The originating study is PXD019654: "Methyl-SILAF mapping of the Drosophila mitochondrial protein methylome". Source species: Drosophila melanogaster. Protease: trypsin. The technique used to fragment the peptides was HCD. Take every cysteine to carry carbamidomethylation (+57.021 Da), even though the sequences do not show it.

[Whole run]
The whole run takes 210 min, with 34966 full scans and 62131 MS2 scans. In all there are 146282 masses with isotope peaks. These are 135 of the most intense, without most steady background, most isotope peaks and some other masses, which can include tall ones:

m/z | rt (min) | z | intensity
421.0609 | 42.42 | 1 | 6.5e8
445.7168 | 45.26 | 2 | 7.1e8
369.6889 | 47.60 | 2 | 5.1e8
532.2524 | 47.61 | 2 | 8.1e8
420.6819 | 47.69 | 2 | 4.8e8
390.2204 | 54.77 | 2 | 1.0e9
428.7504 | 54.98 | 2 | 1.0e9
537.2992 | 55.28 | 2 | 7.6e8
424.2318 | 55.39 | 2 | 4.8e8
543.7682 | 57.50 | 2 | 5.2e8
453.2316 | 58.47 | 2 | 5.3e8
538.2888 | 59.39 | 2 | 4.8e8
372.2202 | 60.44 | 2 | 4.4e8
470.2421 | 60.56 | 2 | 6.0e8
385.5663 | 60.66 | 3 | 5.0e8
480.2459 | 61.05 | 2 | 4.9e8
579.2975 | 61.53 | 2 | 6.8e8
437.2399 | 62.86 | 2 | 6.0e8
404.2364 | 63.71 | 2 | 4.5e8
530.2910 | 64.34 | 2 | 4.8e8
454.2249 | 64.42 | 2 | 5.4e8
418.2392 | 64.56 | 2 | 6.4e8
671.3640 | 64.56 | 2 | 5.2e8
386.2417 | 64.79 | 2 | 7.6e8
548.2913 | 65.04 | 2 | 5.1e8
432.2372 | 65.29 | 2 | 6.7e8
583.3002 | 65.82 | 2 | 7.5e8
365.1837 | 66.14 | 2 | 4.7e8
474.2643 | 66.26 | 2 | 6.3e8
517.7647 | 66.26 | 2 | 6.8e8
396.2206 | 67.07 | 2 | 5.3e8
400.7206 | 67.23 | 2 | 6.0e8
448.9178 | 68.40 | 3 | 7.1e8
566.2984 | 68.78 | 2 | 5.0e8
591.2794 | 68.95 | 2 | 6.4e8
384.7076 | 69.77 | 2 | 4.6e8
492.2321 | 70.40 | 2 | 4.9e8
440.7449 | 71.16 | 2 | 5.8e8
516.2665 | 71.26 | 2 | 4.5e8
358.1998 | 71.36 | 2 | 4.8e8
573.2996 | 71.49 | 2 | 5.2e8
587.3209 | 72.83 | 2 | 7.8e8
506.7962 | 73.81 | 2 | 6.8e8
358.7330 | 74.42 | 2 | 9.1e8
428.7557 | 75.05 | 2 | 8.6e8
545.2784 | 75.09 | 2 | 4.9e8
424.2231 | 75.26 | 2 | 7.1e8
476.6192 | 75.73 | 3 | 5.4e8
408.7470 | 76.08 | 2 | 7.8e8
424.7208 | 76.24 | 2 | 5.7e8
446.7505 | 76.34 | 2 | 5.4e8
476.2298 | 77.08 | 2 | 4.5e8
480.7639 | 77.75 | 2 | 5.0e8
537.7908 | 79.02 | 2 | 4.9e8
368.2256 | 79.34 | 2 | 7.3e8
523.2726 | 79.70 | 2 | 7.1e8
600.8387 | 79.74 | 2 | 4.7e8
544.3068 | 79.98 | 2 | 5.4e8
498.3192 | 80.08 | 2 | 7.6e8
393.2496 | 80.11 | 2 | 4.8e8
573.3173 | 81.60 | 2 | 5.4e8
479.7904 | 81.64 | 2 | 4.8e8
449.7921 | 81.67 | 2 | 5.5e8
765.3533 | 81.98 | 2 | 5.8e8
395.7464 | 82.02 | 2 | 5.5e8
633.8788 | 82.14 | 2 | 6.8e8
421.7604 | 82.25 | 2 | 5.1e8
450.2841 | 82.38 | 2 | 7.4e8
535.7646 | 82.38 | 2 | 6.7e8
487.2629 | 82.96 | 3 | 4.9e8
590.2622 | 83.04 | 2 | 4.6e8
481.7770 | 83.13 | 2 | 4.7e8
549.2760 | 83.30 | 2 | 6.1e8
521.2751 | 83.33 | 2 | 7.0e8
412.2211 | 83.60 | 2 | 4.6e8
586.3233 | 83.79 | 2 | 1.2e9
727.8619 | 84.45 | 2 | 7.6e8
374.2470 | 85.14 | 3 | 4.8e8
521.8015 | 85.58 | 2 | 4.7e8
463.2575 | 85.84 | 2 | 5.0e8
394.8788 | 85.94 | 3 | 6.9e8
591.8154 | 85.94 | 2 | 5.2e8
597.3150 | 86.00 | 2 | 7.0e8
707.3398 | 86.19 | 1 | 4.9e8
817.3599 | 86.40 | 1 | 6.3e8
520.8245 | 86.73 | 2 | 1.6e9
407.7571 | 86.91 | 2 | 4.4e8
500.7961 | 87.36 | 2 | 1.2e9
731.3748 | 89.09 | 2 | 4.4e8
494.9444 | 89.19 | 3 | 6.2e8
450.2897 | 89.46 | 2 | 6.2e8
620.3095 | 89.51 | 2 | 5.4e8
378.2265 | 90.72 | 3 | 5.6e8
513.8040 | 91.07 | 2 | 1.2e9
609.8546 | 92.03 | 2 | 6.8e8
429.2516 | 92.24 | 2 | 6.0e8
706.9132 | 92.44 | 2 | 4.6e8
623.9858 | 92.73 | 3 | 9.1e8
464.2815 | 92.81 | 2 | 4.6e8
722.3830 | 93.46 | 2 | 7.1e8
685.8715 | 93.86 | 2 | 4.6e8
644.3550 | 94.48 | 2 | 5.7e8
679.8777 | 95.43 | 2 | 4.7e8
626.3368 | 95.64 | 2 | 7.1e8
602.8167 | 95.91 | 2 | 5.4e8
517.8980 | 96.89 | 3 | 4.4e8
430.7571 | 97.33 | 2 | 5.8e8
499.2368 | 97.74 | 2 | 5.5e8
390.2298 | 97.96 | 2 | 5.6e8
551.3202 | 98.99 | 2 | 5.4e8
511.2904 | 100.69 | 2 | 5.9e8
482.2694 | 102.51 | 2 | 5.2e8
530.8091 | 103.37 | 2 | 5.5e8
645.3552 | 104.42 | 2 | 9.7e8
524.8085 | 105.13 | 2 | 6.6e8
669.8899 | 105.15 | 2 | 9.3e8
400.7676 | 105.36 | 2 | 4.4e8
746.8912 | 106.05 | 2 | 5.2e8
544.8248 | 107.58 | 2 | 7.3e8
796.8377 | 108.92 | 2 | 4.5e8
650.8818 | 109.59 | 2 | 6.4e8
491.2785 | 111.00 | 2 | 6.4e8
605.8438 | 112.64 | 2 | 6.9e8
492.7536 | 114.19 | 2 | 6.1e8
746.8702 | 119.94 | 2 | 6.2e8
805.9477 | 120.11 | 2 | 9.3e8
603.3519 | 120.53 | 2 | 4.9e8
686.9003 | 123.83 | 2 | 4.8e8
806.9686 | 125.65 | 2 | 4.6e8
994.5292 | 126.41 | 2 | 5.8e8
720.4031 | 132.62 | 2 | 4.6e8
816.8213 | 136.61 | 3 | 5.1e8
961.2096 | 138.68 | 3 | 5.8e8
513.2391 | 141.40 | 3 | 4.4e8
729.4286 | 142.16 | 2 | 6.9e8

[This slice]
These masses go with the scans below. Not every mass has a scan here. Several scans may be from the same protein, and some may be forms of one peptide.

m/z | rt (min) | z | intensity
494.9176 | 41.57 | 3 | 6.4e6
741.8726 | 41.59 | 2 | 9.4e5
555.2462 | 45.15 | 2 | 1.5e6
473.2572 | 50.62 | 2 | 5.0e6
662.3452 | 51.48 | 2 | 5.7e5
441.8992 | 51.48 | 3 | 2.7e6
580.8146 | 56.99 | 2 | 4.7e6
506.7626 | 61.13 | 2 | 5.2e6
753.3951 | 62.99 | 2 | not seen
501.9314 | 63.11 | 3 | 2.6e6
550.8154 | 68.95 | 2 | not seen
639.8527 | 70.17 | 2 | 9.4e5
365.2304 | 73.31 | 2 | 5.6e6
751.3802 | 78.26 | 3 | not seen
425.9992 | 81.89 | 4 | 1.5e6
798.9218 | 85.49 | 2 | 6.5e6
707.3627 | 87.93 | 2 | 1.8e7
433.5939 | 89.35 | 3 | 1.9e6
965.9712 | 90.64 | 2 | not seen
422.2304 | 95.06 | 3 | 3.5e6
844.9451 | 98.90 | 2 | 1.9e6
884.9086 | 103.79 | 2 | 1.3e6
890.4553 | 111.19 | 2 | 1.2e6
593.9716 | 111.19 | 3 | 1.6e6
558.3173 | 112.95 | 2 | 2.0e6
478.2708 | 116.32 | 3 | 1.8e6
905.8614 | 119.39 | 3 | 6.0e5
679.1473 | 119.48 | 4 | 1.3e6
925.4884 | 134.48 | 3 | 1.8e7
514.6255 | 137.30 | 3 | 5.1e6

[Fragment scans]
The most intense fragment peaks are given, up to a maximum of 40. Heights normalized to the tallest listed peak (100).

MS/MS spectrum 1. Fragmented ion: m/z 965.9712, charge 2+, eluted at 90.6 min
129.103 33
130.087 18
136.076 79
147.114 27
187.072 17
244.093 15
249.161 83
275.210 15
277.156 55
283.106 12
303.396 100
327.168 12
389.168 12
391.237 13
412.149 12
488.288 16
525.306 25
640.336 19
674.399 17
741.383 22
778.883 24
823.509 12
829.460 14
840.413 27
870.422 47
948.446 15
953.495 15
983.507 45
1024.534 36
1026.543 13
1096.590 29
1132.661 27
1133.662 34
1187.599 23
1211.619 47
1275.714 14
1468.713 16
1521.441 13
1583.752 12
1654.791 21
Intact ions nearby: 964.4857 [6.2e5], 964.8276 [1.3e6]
Interpreted peaks: y1-H2O at 129.10, y1-NH3 at 130.09, imm Y at 136.08, y1 at 147.11, int(AD) at 187.07, int(QD) at 244.09, a2 at 249.16, y2 at 275.21, b2 at 277.16, y4 at 525.31, y5 at 640.34, y6 at 741.38, y7 at 870.42, b8 at 948.45, y8 at 983.51, y9 at 1096.59, y10 at 1211.62, y12 at 1468.71, y13 at 1583.75, y14 at 1654.79
Top candidate: YLADEQDLIETDSYKK, high
Protein: Tubulin-specific chaperone A (Tbca, Q9V9U7)

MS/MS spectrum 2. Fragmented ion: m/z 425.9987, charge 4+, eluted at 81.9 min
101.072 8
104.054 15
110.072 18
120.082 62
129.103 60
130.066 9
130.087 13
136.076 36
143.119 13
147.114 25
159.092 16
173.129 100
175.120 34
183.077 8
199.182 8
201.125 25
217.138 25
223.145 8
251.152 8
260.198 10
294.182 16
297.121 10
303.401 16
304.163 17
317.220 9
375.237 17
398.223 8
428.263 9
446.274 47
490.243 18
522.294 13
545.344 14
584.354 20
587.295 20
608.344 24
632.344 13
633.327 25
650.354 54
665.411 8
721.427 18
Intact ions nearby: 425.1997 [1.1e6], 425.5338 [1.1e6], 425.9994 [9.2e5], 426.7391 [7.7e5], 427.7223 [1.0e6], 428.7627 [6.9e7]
Interpreted peaks: imm M at 104.05, y1 at 175.12, y3 at 375.24, y4-H2O at 428.26, y4 at 446.27, y5 at 545.34
Top candidate: TSGRKPNAMVLVATVR at M+1, fairly high
Protein: C-1-tetrahydrofolate synthase, cytoplasmic (pug, O96553)

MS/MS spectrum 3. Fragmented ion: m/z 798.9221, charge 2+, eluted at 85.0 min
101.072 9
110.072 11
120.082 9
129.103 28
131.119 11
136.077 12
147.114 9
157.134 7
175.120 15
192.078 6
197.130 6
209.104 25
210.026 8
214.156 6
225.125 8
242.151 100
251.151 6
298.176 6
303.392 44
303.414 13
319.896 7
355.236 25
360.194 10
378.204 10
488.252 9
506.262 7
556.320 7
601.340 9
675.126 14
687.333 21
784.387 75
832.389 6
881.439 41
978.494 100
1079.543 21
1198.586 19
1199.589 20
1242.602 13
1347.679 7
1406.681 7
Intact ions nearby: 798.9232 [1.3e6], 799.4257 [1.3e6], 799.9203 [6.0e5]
Interpreted peaks: imm Q at 101.07, y1-H2O at 129.10, imm Y at 136.08, y1 at 147.11, a2 at 214.16, b2-NH3 at 225.13, b2 at 242.15, b3 at 355.24, int(IYT-H2O) at 360.19, int(IYT) at 378.20, int(QIYT) at 506.26, b5-H2O at 601.34, y7 at 687.33, y8 at 784.39, y9 at 881.44, y10 at 978.49, y11 at 1079.54, y12 at 1242.60
Top candidate: LQIYTPPPPPSGSDK, high
Protein: Large ribosomal subunit protein mL62 (CG6094, C0MKK6)

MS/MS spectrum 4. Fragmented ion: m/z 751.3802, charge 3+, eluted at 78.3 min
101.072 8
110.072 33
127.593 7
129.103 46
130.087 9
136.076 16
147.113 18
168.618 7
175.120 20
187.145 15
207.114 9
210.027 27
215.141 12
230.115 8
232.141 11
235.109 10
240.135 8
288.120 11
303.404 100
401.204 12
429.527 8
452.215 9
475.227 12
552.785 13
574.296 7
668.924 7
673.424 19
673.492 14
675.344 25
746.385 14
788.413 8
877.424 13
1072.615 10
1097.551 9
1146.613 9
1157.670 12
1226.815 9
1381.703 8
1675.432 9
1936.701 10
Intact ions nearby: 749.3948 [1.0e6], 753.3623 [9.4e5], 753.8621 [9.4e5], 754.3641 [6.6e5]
Interpreted peaks: imm H at 110.07, y1 at 175.12, a2 at 187.15, b2 at 215.14, y2 at 232.14, int(TDA) at 288.12, b4 at 401.20, y4 at 475.23, y5 at 574.30, y6 at 675.34
Top candidate: ITDAVSPEKDVDGLHTVNEGR, fairly high
Protein: C-1-tetrahydrofolate synthase, cytoplasmic (pug, O96553)

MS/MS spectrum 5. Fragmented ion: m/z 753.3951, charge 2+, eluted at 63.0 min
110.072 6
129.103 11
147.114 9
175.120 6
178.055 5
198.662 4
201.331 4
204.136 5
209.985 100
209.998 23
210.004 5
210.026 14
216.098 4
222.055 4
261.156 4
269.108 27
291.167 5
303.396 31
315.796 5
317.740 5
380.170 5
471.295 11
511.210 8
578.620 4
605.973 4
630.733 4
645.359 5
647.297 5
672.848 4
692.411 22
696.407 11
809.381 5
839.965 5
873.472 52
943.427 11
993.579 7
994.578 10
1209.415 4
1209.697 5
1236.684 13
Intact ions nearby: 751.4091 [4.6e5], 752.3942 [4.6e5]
Interpreted peaks: imm H at 110.07, y1-H2O at 129.10, y1 at 147.11, y2 at 261.16, b2 at 269.11, y4 at 471.30, b6 at 511.21, y7 at 696.41, y10 at 993.58, y10+i at 994.58
Top candidate: MHGGGAPVTPGAPLNK at M+2, fairly high
Protein: C-1-tetrahydrofolate synthase, cytoplasmic (pug, O96553)

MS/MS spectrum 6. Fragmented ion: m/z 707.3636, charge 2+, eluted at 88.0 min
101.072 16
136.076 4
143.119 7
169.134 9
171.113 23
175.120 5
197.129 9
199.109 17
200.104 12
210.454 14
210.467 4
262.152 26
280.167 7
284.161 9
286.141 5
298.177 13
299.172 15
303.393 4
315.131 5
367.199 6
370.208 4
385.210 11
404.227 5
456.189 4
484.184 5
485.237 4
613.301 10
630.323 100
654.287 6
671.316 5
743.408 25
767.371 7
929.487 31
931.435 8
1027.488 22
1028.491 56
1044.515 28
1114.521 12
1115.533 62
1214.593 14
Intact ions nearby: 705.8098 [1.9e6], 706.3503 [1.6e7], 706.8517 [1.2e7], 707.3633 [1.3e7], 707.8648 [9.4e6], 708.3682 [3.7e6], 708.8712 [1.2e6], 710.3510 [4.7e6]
Interpreted peaks: imm Q at 101.07, a2 at 143.12, b2 at 171.11, y1 at 175.12, int(AQ) at 200.10, b3 at 299.17, int(QAD) at 315.13, b4 at 370.21, y3 at 404.23, b5 at 485.24, y5-NH3 at 613.30, y5 at 630.32, b6-NH3 at 654.29, b6 at 671.32, y6 at 743.41, b7-NH3 at 767.37, y7 at 929.49, y8-NH3 at 1027.49, y8 at 1044.52
Top candidate: VAQADWIPEQTR, high
Protein: Large ribosomal subunit protein mL62 (CG6094, C0MKK6)

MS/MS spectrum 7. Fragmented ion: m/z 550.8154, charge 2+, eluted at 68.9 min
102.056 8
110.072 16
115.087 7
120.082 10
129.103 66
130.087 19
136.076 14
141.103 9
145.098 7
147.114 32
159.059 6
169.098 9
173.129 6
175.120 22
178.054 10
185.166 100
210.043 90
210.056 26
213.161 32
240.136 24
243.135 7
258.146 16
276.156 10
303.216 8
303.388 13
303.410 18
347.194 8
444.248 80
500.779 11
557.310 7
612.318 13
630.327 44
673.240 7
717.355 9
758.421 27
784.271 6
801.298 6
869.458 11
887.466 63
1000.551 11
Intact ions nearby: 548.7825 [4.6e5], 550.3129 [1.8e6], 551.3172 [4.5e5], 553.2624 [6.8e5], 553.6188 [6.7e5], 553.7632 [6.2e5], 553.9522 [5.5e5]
Interpreted peaks: imm E at 102.06, y1-H2O at 129.10, y1-NH3 at 130.09, int(PA-CO) at 141.10, y1 at 147.11, int(PA) at 169.10, a2 at 185.17, b2 at 213.16, int(LE) at 243.14, y2-H2O at 258.15, y2 at 276.16, y3 at 347.19, y4 at 444.25, y8(2+) at 500.78, int(LEKW) at 557.31, y5-H2O at 612.32, y5 at 630.33, y6 at 758.42, y7-H2O at 869.46, y7 at 887.47, y8 at 1000.55
Top candidate: VLEKWPAEK at M+1, high
Protein: C-1-tetrahydrofolate synthase, cytoplasmic (pug, O96553)

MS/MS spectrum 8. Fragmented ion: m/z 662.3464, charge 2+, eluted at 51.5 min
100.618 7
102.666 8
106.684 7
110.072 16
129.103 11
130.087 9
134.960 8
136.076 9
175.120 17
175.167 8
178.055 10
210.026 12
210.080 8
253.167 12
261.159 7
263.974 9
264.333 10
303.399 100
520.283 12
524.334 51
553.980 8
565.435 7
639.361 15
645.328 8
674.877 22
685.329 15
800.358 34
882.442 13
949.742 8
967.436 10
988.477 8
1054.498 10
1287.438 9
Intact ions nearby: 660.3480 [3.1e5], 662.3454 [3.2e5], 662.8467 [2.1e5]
Interpreted peaks: imm H at 110.07, y1 at 175.12, b2-NH3 at 253.17, y4 at 524.33, y5 at 639.36, b7 at 685.33, b8 at 800.36, y8 at 882.44, y10 at 1054.50
Top candidate: LRGDGADDHVLR, fairly high
Protein: Tubulin-specific chaperone A (Tbca, Q9V9U7)

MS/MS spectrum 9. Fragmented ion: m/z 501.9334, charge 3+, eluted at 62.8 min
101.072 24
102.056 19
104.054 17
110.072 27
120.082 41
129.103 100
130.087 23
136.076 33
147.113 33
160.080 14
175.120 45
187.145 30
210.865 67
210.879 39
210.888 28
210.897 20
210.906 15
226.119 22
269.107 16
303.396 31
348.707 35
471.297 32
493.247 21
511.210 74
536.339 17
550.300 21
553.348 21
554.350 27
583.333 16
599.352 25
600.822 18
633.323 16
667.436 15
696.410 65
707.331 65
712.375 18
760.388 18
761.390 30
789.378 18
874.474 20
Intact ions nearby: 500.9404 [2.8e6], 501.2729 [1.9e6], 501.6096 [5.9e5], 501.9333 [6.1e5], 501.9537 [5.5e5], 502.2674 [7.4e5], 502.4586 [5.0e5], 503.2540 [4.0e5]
Interpreted peaks: imm M at 104.05, imm H at 110.07, y1-H2O at 129.10, y1-NH3 at 130.09, y1 at 147.11, int(GAP) at 226.12, b2 at 269.11, y7(2+) at 348.71, y4 at 471.30, b6 at 511.21, int(PGAPLN) at 550.30, y6 at 599.35, y7 at 696.41, b8 at 707.33
Top candidate: MHGGGAPVTPGAPLNK, fairly high
Protein: C-1-tetrahydrofolate synthase, cytoplasmic (pug, O96553)

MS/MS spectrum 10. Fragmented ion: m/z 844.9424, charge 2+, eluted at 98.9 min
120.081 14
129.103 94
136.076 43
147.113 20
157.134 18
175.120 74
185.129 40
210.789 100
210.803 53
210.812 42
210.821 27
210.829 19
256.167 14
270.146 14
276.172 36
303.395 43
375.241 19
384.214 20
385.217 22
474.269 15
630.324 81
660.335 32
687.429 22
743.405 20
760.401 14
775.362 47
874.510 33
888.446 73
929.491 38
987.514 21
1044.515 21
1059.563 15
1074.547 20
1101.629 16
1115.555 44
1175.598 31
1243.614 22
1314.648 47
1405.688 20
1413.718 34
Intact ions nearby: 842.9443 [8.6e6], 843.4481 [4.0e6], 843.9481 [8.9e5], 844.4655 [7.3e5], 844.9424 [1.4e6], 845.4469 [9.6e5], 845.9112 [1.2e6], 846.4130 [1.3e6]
Compared with scan 6, the neutral mass is about 275.16 Da heavier. Shared peaks include scan 6's y1, y5, y6, y7 and y8. Moved by the same mass: scan 6's b5 to 760.40 (b7 here).
Interpreted peaks: imm F at 120.08, y1 at 175.12, b2 at 276.17, b3 at 375.24, y5 at 630.32, y6 at 743.41, b7 at 760.40, y7 at 929.49, y8 at 1044.52, b9 at 1059.56, y9 at 1115.56, y10 at 1243.61, y11 at 1314.65, b12 at 1413.72
Top candidate: FKVAQADWIPEQTR, fairly high
Protein: Large ribosomal subunit protein mL62 (CG6094, C0MKK6)

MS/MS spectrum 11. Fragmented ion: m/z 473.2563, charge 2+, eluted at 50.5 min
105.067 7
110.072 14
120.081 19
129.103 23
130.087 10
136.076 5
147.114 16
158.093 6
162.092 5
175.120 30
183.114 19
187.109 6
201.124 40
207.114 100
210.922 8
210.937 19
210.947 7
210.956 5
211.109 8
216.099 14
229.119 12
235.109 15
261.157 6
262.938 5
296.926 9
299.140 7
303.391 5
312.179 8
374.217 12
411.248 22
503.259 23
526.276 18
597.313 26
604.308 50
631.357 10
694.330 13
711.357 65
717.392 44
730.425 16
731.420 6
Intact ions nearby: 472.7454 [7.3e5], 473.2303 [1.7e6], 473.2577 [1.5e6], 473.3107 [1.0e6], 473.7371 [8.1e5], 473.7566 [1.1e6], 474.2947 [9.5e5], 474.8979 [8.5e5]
Interpreted peaks: y1-NH3 at 158.09, y1 at 175.12, a2 at 201.12, b2-H2O at 211.11, b2 at 229.12, y3 at 374.22, y4 at 503.26, y5 at 604.31, y6 at 717.39
Top candidate: EVLTEQAR, high
Protein: Tubulin-specific chaperone A (Tbca, Q9V9U7)
Probably mixed in: SFNADVHR (2+, m/z 473.23): b2 at 235.11, y2 at 312.18, y3 at 411.25, y4 at 526.28, y5 at 597.31, y6 at 711.36

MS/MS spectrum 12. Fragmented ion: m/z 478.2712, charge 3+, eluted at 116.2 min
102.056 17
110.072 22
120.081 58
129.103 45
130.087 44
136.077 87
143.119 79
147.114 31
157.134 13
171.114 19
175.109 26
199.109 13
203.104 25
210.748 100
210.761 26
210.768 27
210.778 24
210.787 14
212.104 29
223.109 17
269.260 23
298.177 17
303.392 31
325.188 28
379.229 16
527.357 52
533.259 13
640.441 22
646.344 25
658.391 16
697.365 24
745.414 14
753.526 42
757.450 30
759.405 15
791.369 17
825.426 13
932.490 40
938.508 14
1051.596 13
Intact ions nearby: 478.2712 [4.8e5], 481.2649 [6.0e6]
Interpreted peaks: imm E at 102.06, imm H at 110.07, y1-H2O at 129.10, y1-NH3 at 130.09, a2 at 143.12, y1 at 147.11, b2 at 171.11, int(LPN) at 325.19, y6 at 697.37, y7 at 825.43, y8 at 938.51, y9 at 1051.60
Top candidate: GLPNLLQHIENGK, high
Protein: C-1-tetrahydrofolate synthase, cytoplasmic (pug, O96553)

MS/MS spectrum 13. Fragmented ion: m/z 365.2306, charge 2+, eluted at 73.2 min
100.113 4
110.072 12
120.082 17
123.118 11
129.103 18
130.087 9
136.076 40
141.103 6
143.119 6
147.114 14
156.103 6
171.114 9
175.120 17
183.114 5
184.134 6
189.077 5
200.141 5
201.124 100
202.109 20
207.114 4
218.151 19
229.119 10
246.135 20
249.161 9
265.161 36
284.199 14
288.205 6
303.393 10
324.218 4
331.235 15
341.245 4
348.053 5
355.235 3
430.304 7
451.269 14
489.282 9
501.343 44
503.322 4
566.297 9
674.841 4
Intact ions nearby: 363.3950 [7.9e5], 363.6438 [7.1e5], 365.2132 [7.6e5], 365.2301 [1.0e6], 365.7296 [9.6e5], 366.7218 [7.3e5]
Interpreted peaks: y1-H2O at 129.10, y1-NH3 at 130.09, y1 at 147.11, y2-H2O at 200.14, a2 at 201.12, y2 at 218.15, b2 at 229.12, int(IAV) at 284.20, y3 at 331.24, int(AVLA) at 355.24, y4 at 430.30, y5 at 501.34
Top candidate: DIAVLAK, fairly high
Protein: C-1-tetrahydrofolate synthase, cytoplasmic (pug, O96553)

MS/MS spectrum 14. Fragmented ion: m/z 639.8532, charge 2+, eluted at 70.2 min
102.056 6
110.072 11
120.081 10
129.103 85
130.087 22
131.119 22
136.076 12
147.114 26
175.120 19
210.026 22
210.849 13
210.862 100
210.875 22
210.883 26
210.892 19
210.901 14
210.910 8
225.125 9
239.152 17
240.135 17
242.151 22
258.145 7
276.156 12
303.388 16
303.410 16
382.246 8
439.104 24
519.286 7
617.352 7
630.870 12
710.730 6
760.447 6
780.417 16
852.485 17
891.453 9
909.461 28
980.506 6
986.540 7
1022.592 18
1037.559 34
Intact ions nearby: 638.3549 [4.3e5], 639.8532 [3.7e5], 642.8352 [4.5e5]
Interpreted peaks: imm E at 102.06, y1-H2O at 129.10, y1-NH3 at 130.09, imm Y at 136.08, y1 at 147.11, b2-NH3 at 225.13, b2 at 242.15, y2-H2O at 258.15, y2 at 276.16, y8(2+) at 519.29, y5 at 617.35, y6 at 780.42, y7-H2O at 891.45, y7 at 909.46, y8 at 1037.56
Top candidate: LQKEYEVLEK, high
Protein: Tubulin-specific chaperone A (Tbca, Q9V9U7)

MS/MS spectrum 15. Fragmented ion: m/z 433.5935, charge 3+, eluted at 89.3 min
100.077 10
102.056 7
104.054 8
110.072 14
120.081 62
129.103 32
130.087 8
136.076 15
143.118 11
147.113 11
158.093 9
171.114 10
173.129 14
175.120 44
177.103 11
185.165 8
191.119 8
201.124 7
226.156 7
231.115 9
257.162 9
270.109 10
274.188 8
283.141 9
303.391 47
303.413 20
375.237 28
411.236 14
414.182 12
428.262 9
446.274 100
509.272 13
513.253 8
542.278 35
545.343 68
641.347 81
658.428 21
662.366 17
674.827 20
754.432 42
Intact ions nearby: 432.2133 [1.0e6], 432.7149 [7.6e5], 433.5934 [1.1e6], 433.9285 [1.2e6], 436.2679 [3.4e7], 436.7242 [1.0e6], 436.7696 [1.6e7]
Interpreted peaks: imm M at 104.05, int(VA-CO) at 143.12, y1-NH3 at 158.09, int(VA) at 171.11, int(TV-CO) at 173.13, y1 at 175.12, int(TV) at 201.12, b2 at 226.16, y2-NH3 at 257.16, y2 at 274.19, int(PNA) at 283.14, y3 at 375.24, b4 at 411.24, int(PNAM) at 414.18, y4-H2O at 428.26, y4 at 446.27, int(PNAMV) at 513.25, b5 at 542.28, y5 at 545.34, b6 at 641.35, y6 at 658.43, b7 at 754.43
Top candidate: KPNAMVLVATVR, high
Protein: C-1-tetrahydrofolate synthase, cytoplasmic (pug, O96553)

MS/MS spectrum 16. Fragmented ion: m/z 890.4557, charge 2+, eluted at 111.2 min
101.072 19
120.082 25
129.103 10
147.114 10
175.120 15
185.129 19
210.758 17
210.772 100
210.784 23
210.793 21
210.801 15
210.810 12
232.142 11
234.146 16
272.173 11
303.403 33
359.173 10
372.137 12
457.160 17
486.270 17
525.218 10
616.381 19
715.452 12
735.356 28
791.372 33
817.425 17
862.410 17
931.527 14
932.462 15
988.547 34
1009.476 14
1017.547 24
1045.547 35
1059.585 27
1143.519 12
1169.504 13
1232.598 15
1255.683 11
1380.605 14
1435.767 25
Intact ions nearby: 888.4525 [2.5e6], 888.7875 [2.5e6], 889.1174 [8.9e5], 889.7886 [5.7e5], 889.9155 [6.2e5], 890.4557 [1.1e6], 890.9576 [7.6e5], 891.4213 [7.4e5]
Interpreted peaks: imm F at 120.08, y1-H2O at 129.10, y1 at 147.11, y2 at 234.15, b4 at 486.27, y4 at 525.22, y6 at 735.36, b9 at 932.46, a10 at 1017.55, b10 at 1045.55, b12 at 1255.68
Top candidate: RLTDAGFGNLPICMSK, fairly high
Protein: C-1-tetrahydrofolate synthase, cytoplasmic (pug, O96553)

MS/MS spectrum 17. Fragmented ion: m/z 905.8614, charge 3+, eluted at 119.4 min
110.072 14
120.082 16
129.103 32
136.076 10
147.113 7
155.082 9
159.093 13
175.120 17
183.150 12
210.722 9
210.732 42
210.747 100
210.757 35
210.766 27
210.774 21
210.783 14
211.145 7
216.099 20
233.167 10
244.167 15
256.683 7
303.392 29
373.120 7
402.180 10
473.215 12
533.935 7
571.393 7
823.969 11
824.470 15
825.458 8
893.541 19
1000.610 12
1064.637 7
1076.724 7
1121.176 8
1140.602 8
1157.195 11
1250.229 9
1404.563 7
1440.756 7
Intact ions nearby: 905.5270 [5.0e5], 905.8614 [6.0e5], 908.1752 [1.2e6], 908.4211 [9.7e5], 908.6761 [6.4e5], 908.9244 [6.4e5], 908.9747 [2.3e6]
Interpreted peaks: imm W at 159.09, y1 at 175.12, b2 at 216.10, b3 at 402.18, b4 at 473.22, y5 at 571.39, b14(2+) at 824.47, y16(2+) at 893.54, y18(2+) at 1000.61, y19(2+) at 1064.64, y20(2+) at 1121.18
Top candidate: SQWALQTLPLKPQRPVPSDIVIAR at M+2, fairly high
Protein: C-1-tetrahydrofolate synthase, cytoplasmic (pug, O96553)

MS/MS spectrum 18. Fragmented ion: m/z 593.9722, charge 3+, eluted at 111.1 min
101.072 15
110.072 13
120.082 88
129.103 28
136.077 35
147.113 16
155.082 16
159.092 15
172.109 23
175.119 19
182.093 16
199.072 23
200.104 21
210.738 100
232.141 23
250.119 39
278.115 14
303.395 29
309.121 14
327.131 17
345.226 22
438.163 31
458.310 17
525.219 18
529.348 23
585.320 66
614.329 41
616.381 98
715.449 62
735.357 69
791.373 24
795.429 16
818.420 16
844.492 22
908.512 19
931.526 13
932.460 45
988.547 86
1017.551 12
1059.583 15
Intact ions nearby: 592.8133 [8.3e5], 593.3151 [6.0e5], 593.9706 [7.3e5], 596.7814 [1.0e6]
Same neutral mass as scan 16, in a different charge state and at about the same time. Shared peaks include that scan's b9, y1, y4 and y6.
Interpreted peaks: imm F at 120.08, y1-H2O at 129.10, y1 at 147.11, y4 at 525.22, b6 at 614.33, y6 at 735.36, b8 at 818.42, b9 at 932.46
Top candidate: RLTDAGFGNLPICMSK, fairly high
Protein: C-1-tetrahydrofolate synthase, cytoplasmic (pug, O96553)

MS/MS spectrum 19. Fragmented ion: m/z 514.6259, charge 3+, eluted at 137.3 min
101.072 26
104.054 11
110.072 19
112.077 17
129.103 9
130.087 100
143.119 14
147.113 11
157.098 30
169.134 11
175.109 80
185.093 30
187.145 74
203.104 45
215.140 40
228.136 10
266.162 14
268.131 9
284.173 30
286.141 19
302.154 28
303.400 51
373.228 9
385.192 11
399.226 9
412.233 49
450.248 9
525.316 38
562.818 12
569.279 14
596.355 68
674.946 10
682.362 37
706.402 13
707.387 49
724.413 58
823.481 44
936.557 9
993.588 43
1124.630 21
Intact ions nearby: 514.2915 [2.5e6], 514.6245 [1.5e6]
Interpreted peaks: imm Q at 101.07, imm M at 104.05, imm H at 110.07, y1-H2O at 129.10, y1-NH3 at 130.09, y1 at 147.11, a2 at 175.11, b2-H2O at 185.09, int(TL-CO) at 187.15, b2 at 203.10, int(TL) at 215.14, int(VQ) at 228.14, y2-H2O at 266.16, y2 at 284.17, b3-H2O at 286.14, int(LMG) at 302.15, b4-H2O at 399.23, y4 at 412.23, y5 at 525.32, y11(2+) at 562.82, y6 at 596.36, y7-NH3 at 707.39, y7 at 724.41, y8 at 823.48, y10 at 993.59, y11 at 1124.63
Top candidate: TTTLMGLVQALGAHK at M+1, high
Protein: C-1-tetrahydrofolate synthase, cytoplasmic (pug, O96553)

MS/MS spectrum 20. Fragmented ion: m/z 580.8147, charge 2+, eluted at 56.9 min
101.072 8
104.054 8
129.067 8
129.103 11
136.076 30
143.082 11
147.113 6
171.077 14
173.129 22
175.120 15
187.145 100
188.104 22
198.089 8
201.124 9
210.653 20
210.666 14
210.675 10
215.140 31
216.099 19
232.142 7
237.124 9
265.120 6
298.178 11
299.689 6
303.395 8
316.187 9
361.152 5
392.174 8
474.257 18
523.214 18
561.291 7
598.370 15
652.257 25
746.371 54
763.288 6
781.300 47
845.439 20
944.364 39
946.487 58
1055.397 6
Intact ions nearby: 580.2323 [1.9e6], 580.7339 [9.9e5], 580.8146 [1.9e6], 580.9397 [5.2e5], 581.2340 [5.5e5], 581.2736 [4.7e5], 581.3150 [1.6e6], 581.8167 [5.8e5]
Interpreted peaks: imm Q at 101.07, y1-H2O at 129.10, y1 at 147.11, int(TV-CO) at 173.13, a2 at 187.15, int(TV) at 201.12, b2 at 215.14, b3-H2O at 298.18, b3 at 316.19, y4 at 474.26, y5 at 561.29, y7 at 746.37, y8 at 845.44, y9 at 946.49
Top candidate: TITVGQSPTEK, high
Protein: C-1-tetrahydrofolate synthase, cytoplasmic (pug, O96553)
Probably mixed in: NTYEEMCGR (2+, m/z 580.23): y1 at 175.12, b2 at 216.10, y2 at 232.14, y3 at 392.17, y4 at 523.21, y5 at 652.26, y6 at 781.30, y7 at 944.36

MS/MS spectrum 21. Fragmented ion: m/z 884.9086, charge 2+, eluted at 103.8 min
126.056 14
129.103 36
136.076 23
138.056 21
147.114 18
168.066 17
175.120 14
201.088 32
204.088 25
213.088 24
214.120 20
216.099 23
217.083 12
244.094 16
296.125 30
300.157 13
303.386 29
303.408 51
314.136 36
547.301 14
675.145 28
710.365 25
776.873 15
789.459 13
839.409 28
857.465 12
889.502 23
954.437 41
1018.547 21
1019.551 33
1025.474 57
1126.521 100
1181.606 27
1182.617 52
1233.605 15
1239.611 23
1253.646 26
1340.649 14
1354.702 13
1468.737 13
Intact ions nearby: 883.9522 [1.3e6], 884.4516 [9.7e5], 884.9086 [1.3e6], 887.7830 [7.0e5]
Interpreted peaks: imm Y at 136.08, y1 at 175.12, int(DP) at 213.09, b2 at 217.08, b3-H2O at 296.13, b3 at 314.14, y5 at 547.30, y6 at 710.37, y14(2+) at 776.87, y7 at 839.41, y8 at 954.44, y9 at 1025.47, y10 at 1126.52, y11 at 1239.61, y12 at 1340.65
Top candidate: TDPDTLTADEYGPFAR, high
Protein: C-1-tetrahydrofolate synthase, cytoplasmic (pug, O96553)
Probably mixed in: EAVNTAYETTLQEGLK (2+, m/z 883.95): y1 at 147.11, b2 at 201.09, b3 at 300.16, y8 at 889.50, y9 at 1018.55, y10 at 1181.61

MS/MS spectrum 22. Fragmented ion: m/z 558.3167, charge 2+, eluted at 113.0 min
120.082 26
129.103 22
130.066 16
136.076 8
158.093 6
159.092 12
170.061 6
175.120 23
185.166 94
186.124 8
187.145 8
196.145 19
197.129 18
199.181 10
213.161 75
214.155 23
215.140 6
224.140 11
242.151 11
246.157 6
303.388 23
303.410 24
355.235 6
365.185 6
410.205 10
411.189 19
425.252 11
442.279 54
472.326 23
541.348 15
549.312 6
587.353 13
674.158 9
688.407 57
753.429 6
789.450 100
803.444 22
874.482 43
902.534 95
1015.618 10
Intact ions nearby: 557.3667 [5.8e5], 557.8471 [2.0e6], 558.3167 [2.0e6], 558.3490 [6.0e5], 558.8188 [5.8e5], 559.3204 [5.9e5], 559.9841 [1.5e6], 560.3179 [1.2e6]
Interpreted peaks: imm F at 120.08, y1-NH3 at 158.09, y1 at 175.12, a2 at 214.16, b2-H2O at 224.14, b2 at 242.15, b4-H2O at 410.21, b4-NH3 at 411.19, y4-NH3 at 425.25, y4 at 442.28, y5 at 541.35, prec-H2O(2+) at 549.31, y7 at 803.44, y8 at 874.48
Top candidate: QLADFVPGLR, high
Protein: C-1-tetrahydrofolate synthase, cytoplasmic (pug, O96553)
Probably mixed in: VLITTDLLAR (2+, m/z 557.85): b2 at 213.16, y2 at 246.16, y4 at 472.33, y5 at 587.35, y7 at 789.45, y8 at 902.53, y9 at 1015.62

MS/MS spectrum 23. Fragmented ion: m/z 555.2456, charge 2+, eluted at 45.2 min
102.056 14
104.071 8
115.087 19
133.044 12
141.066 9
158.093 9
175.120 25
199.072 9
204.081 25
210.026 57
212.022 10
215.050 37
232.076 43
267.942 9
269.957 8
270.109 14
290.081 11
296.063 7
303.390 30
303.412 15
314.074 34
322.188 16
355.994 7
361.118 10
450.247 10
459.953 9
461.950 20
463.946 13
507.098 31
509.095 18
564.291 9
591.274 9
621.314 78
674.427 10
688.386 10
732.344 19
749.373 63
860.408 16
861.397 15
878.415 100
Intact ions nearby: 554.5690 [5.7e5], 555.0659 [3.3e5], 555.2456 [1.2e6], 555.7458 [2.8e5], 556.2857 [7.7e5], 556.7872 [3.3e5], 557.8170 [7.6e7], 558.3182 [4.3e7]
Interpreted peaks: imm E at 102.06, imm C(cam) at 133.04, y1-NH3 at 158.09, y1 at 175.12, a2 at 204.08, b2 at 232.08, int(CE) at 290.08, y2 at 322.19, b3 at 361.12, y3 at 450.25, y4 at 564.29, y5 at 621.31, y6-NH3 at 732.34, y6 at 749.37, y7-H2O at 860.41, y7 at 878.42
Top candidate: ACEQGNQFR, high
Protein: C-1-tetrahydrofolate synthase, cytoplasmic (pug, O96553)

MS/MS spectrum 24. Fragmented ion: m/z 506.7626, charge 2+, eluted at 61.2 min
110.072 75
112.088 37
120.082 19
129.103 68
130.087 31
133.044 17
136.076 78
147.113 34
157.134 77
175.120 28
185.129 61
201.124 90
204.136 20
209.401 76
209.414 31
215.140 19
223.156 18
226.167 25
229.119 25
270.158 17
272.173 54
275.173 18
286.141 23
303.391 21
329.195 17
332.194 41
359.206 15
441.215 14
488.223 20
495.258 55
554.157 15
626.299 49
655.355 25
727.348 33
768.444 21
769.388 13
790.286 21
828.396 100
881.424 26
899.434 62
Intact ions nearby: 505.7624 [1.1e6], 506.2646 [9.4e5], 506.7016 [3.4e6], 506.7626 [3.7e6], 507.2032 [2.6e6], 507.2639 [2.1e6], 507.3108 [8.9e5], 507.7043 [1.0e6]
Interpreted peaks: y1-H2O at 129.10, y1-NH3 at 130.09, imm Y at 136.08, y1 at 147.11, a2 at 157.13, b2 at 185.13, y2 at 204.14, y3 at 275.17, y4 at 332.19, y9-H2O(2+) at 441.22, y5 at 495.26, y6 at 626.30, y7 at 727.35, y8 at 828.40, y9-H2O at 881.42, y9 at 899.43
Top candidate: IATTMYGAGK, high
Protein: C-1-tetrahydrofolate synthase, cytoplasmic (pug, O96553)

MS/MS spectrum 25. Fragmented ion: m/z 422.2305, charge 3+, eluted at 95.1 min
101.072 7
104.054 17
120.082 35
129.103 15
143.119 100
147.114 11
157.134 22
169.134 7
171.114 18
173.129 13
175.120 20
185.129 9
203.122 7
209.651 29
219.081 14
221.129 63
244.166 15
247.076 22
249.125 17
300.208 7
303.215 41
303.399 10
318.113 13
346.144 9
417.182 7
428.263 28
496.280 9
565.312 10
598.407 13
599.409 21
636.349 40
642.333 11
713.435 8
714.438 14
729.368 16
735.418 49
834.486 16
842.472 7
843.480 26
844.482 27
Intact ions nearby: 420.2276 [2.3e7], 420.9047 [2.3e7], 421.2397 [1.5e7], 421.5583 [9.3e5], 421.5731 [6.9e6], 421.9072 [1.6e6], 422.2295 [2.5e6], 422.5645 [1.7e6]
Interpreted peaks: imm M at 104.05, imm F at 120.08, a2 at 157.13, y1 at 175.12, b2 at 185.13, y2 at 303.22, int(ADM) at 318.11, int(DMV) at 346.14, int(ADMV) at 417.18, y4 at 565.31, y5 at 636.35, y6 at 735.42, y7 at 834.49
Top candidate: LADMVVAFDKR, high
Protein: C-1-tetrahydrofolate synthase, cytoplasmic (pug, O96553)

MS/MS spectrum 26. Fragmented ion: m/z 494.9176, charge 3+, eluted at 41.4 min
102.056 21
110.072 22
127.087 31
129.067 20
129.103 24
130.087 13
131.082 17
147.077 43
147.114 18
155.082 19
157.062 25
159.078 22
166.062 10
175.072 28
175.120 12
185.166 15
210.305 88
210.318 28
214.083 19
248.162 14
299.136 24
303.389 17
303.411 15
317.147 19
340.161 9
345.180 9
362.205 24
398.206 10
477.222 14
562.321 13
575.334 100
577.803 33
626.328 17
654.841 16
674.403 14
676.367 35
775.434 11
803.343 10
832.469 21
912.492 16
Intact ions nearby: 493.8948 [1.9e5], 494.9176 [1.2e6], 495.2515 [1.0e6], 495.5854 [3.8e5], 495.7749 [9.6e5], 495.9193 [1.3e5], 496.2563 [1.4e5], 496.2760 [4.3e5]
Interpreted peaks: imm H at 110.07, y1-H2O at 129.10, y1-NH3 at 130.09, a2 at 147.08, y1 at 147.11, b2-H2O at 157.06, b2 at 175.07, b3-H2O at 214.08, y2 at 248.16, int(SGPG) at 299.14, int(PGGQ) at 340.16, y3-NH3 at 345.18, y3 at 362.21, int(PGGQH) at 477.22, y5 at 562.32, y11(2+) at 577.80, y12(2+) at 626.33, y13(2+) at 654.84, y6 at 676.37, y7 at 775.43, y8 at 912.49
Top candidate: SSGPGGQHVNTVNTK, high
Protein: Large ribosomal subunit protein mL62 (CG6094, C0MKK6)
Probably mixed in: SASAVPPHPK (2+, m/z 495.77): b2 at 159.08, b4 at 317.15, y5 at 575.33, y6 at 674.40, y8 at 832.47

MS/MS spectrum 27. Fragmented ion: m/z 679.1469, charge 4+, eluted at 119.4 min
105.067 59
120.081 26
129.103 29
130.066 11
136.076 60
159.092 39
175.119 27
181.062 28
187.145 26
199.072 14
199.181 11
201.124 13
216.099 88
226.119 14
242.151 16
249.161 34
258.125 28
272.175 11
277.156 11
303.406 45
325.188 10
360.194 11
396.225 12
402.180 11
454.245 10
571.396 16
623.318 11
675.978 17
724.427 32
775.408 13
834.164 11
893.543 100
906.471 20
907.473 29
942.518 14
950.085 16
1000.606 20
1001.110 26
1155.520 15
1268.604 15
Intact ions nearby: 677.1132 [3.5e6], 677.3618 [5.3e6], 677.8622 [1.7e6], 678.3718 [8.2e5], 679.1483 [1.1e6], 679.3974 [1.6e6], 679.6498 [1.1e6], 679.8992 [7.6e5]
Interpreted peaks: imm W at 159.09, y1 at 175.12, b2-NH3 at 199.07, b2 at 216.10, b3 at 402.18, y5 at 571.40, y13(2+) at 724.43, y16(2+) at 893.54, y17(2+) at 950.09, y18(2+) at 1000.61, y18(2+)+i at 1001.11
Top candidate: SQWALQTLPLKPQRPVPSDIVIAR, fairly high
Protein: C-1-tetrahydrofolate synthase, cytoplasmic (pug, O96553)

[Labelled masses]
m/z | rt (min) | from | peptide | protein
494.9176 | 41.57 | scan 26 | SSGPGGQHVNTVNTK | Large ribosomal subunit protein mL62 (C0MKK6)
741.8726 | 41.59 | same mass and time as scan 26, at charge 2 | SSGPGGQHVNTVNTK | Large ribosomal subunit protein mL62 (C0MKK6)
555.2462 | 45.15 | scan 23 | ACEQGNQFR | pug
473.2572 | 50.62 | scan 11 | EVLTEQAR | Tbca
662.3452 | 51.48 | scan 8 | LRGDGADDHVLR | Tbca
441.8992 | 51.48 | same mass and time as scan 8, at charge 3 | LRGDGADDHVLR | Tbca
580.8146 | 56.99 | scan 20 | TITVGQSPTEK | pug
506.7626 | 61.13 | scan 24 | IATTMYGAGK | pug
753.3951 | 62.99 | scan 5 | MHGGGAPVTPGAPLNK at M+2 | pug
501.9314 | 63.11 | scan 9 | MHGGGAPVTPGAPLNK | pug
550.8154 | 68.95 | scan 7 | VLEKWPAEK at M+1 | pug
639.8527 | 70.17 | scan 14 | LQKEYEVLEK | Tbca
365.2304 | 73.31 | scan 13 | DIAVLAK | pug
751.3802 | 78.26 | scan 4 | ITDAVSPEKDVDGLHTVNEGR | pug
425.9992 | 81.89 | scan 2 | TSGRKPNAMVLVATVR at M+1 | pug
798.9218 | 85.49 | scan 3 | LQIYTPPPPPSGSDK | Large ribosomal subunit protein mL62 (C0MKK6)
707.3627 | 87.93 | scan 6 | VAQADWIPEQTR | Large ribosomal subunit protein mL62 (C0MKK6)
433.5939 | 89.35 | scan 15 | KPNAMVLVATVR | pug
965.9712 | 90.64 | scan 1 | YLADEQDLIETDSYKK | Tbca
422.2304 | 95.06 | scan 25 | LADMVVAFDKR | pug
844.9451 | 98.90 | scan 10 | FKVAQADWIPEQTR | Large ribosomal subunit protein mL62 (C0MKK6)
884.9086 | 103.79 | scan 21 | TDPDTLTADEYGPFAR | pug
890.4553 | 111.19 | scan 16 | RLTDAGFGNLPICMSK | pug
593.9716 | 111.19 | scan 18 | RLTDAGFGNLPICMSK | pug
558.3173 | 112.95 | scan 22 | QLADFVPGLR | pug
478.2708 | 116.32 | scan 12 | GLPNLLQHIENGK | pug
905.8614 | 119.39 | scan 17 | SQWALQTLPLKPQRPVPSDIVIAR at M+2 | pug
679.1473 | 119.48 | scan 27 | SQWALQTLPLKPQRPVPSDIVIAR | pug
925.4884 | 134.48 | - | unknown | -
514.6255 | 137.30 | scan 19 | TTTLMGLVQALGAHK at M+1 | pug

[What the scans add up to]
- Scans 1, 8, 11 and 14: 4 peptides of Tubulin-specific chaperone A (Tbca, Q9V9U7). These scans cover residues 29-36, 40-51 and 71-96 of its 110 residues.
- Scans 2, 4, 5, 7, 9, 12, 13, 15, 16, 17, 18, 19, 20, 21, 22, 23, 24, 25 and 27: 16 peptides of C-1-tetrahydrofolate synthase, cytoplasmic (pug, O96553). These scans cover residues 11-19, 64-73, 148-168, 334-357, 363-369, 420-434, 538-553, 576-586, 619-629, 720-735, 739-754, 767-779, 838-846, 862-871 and 884-899 of its 968 residues.
- Scans 3, 6, 10 and 26: 4 peptides of Large ribosomal subunit protein mL62 (CG6094, C0MKK6). These scans cover residues 46-60, 77-91 and 96-109 of its 203 residues.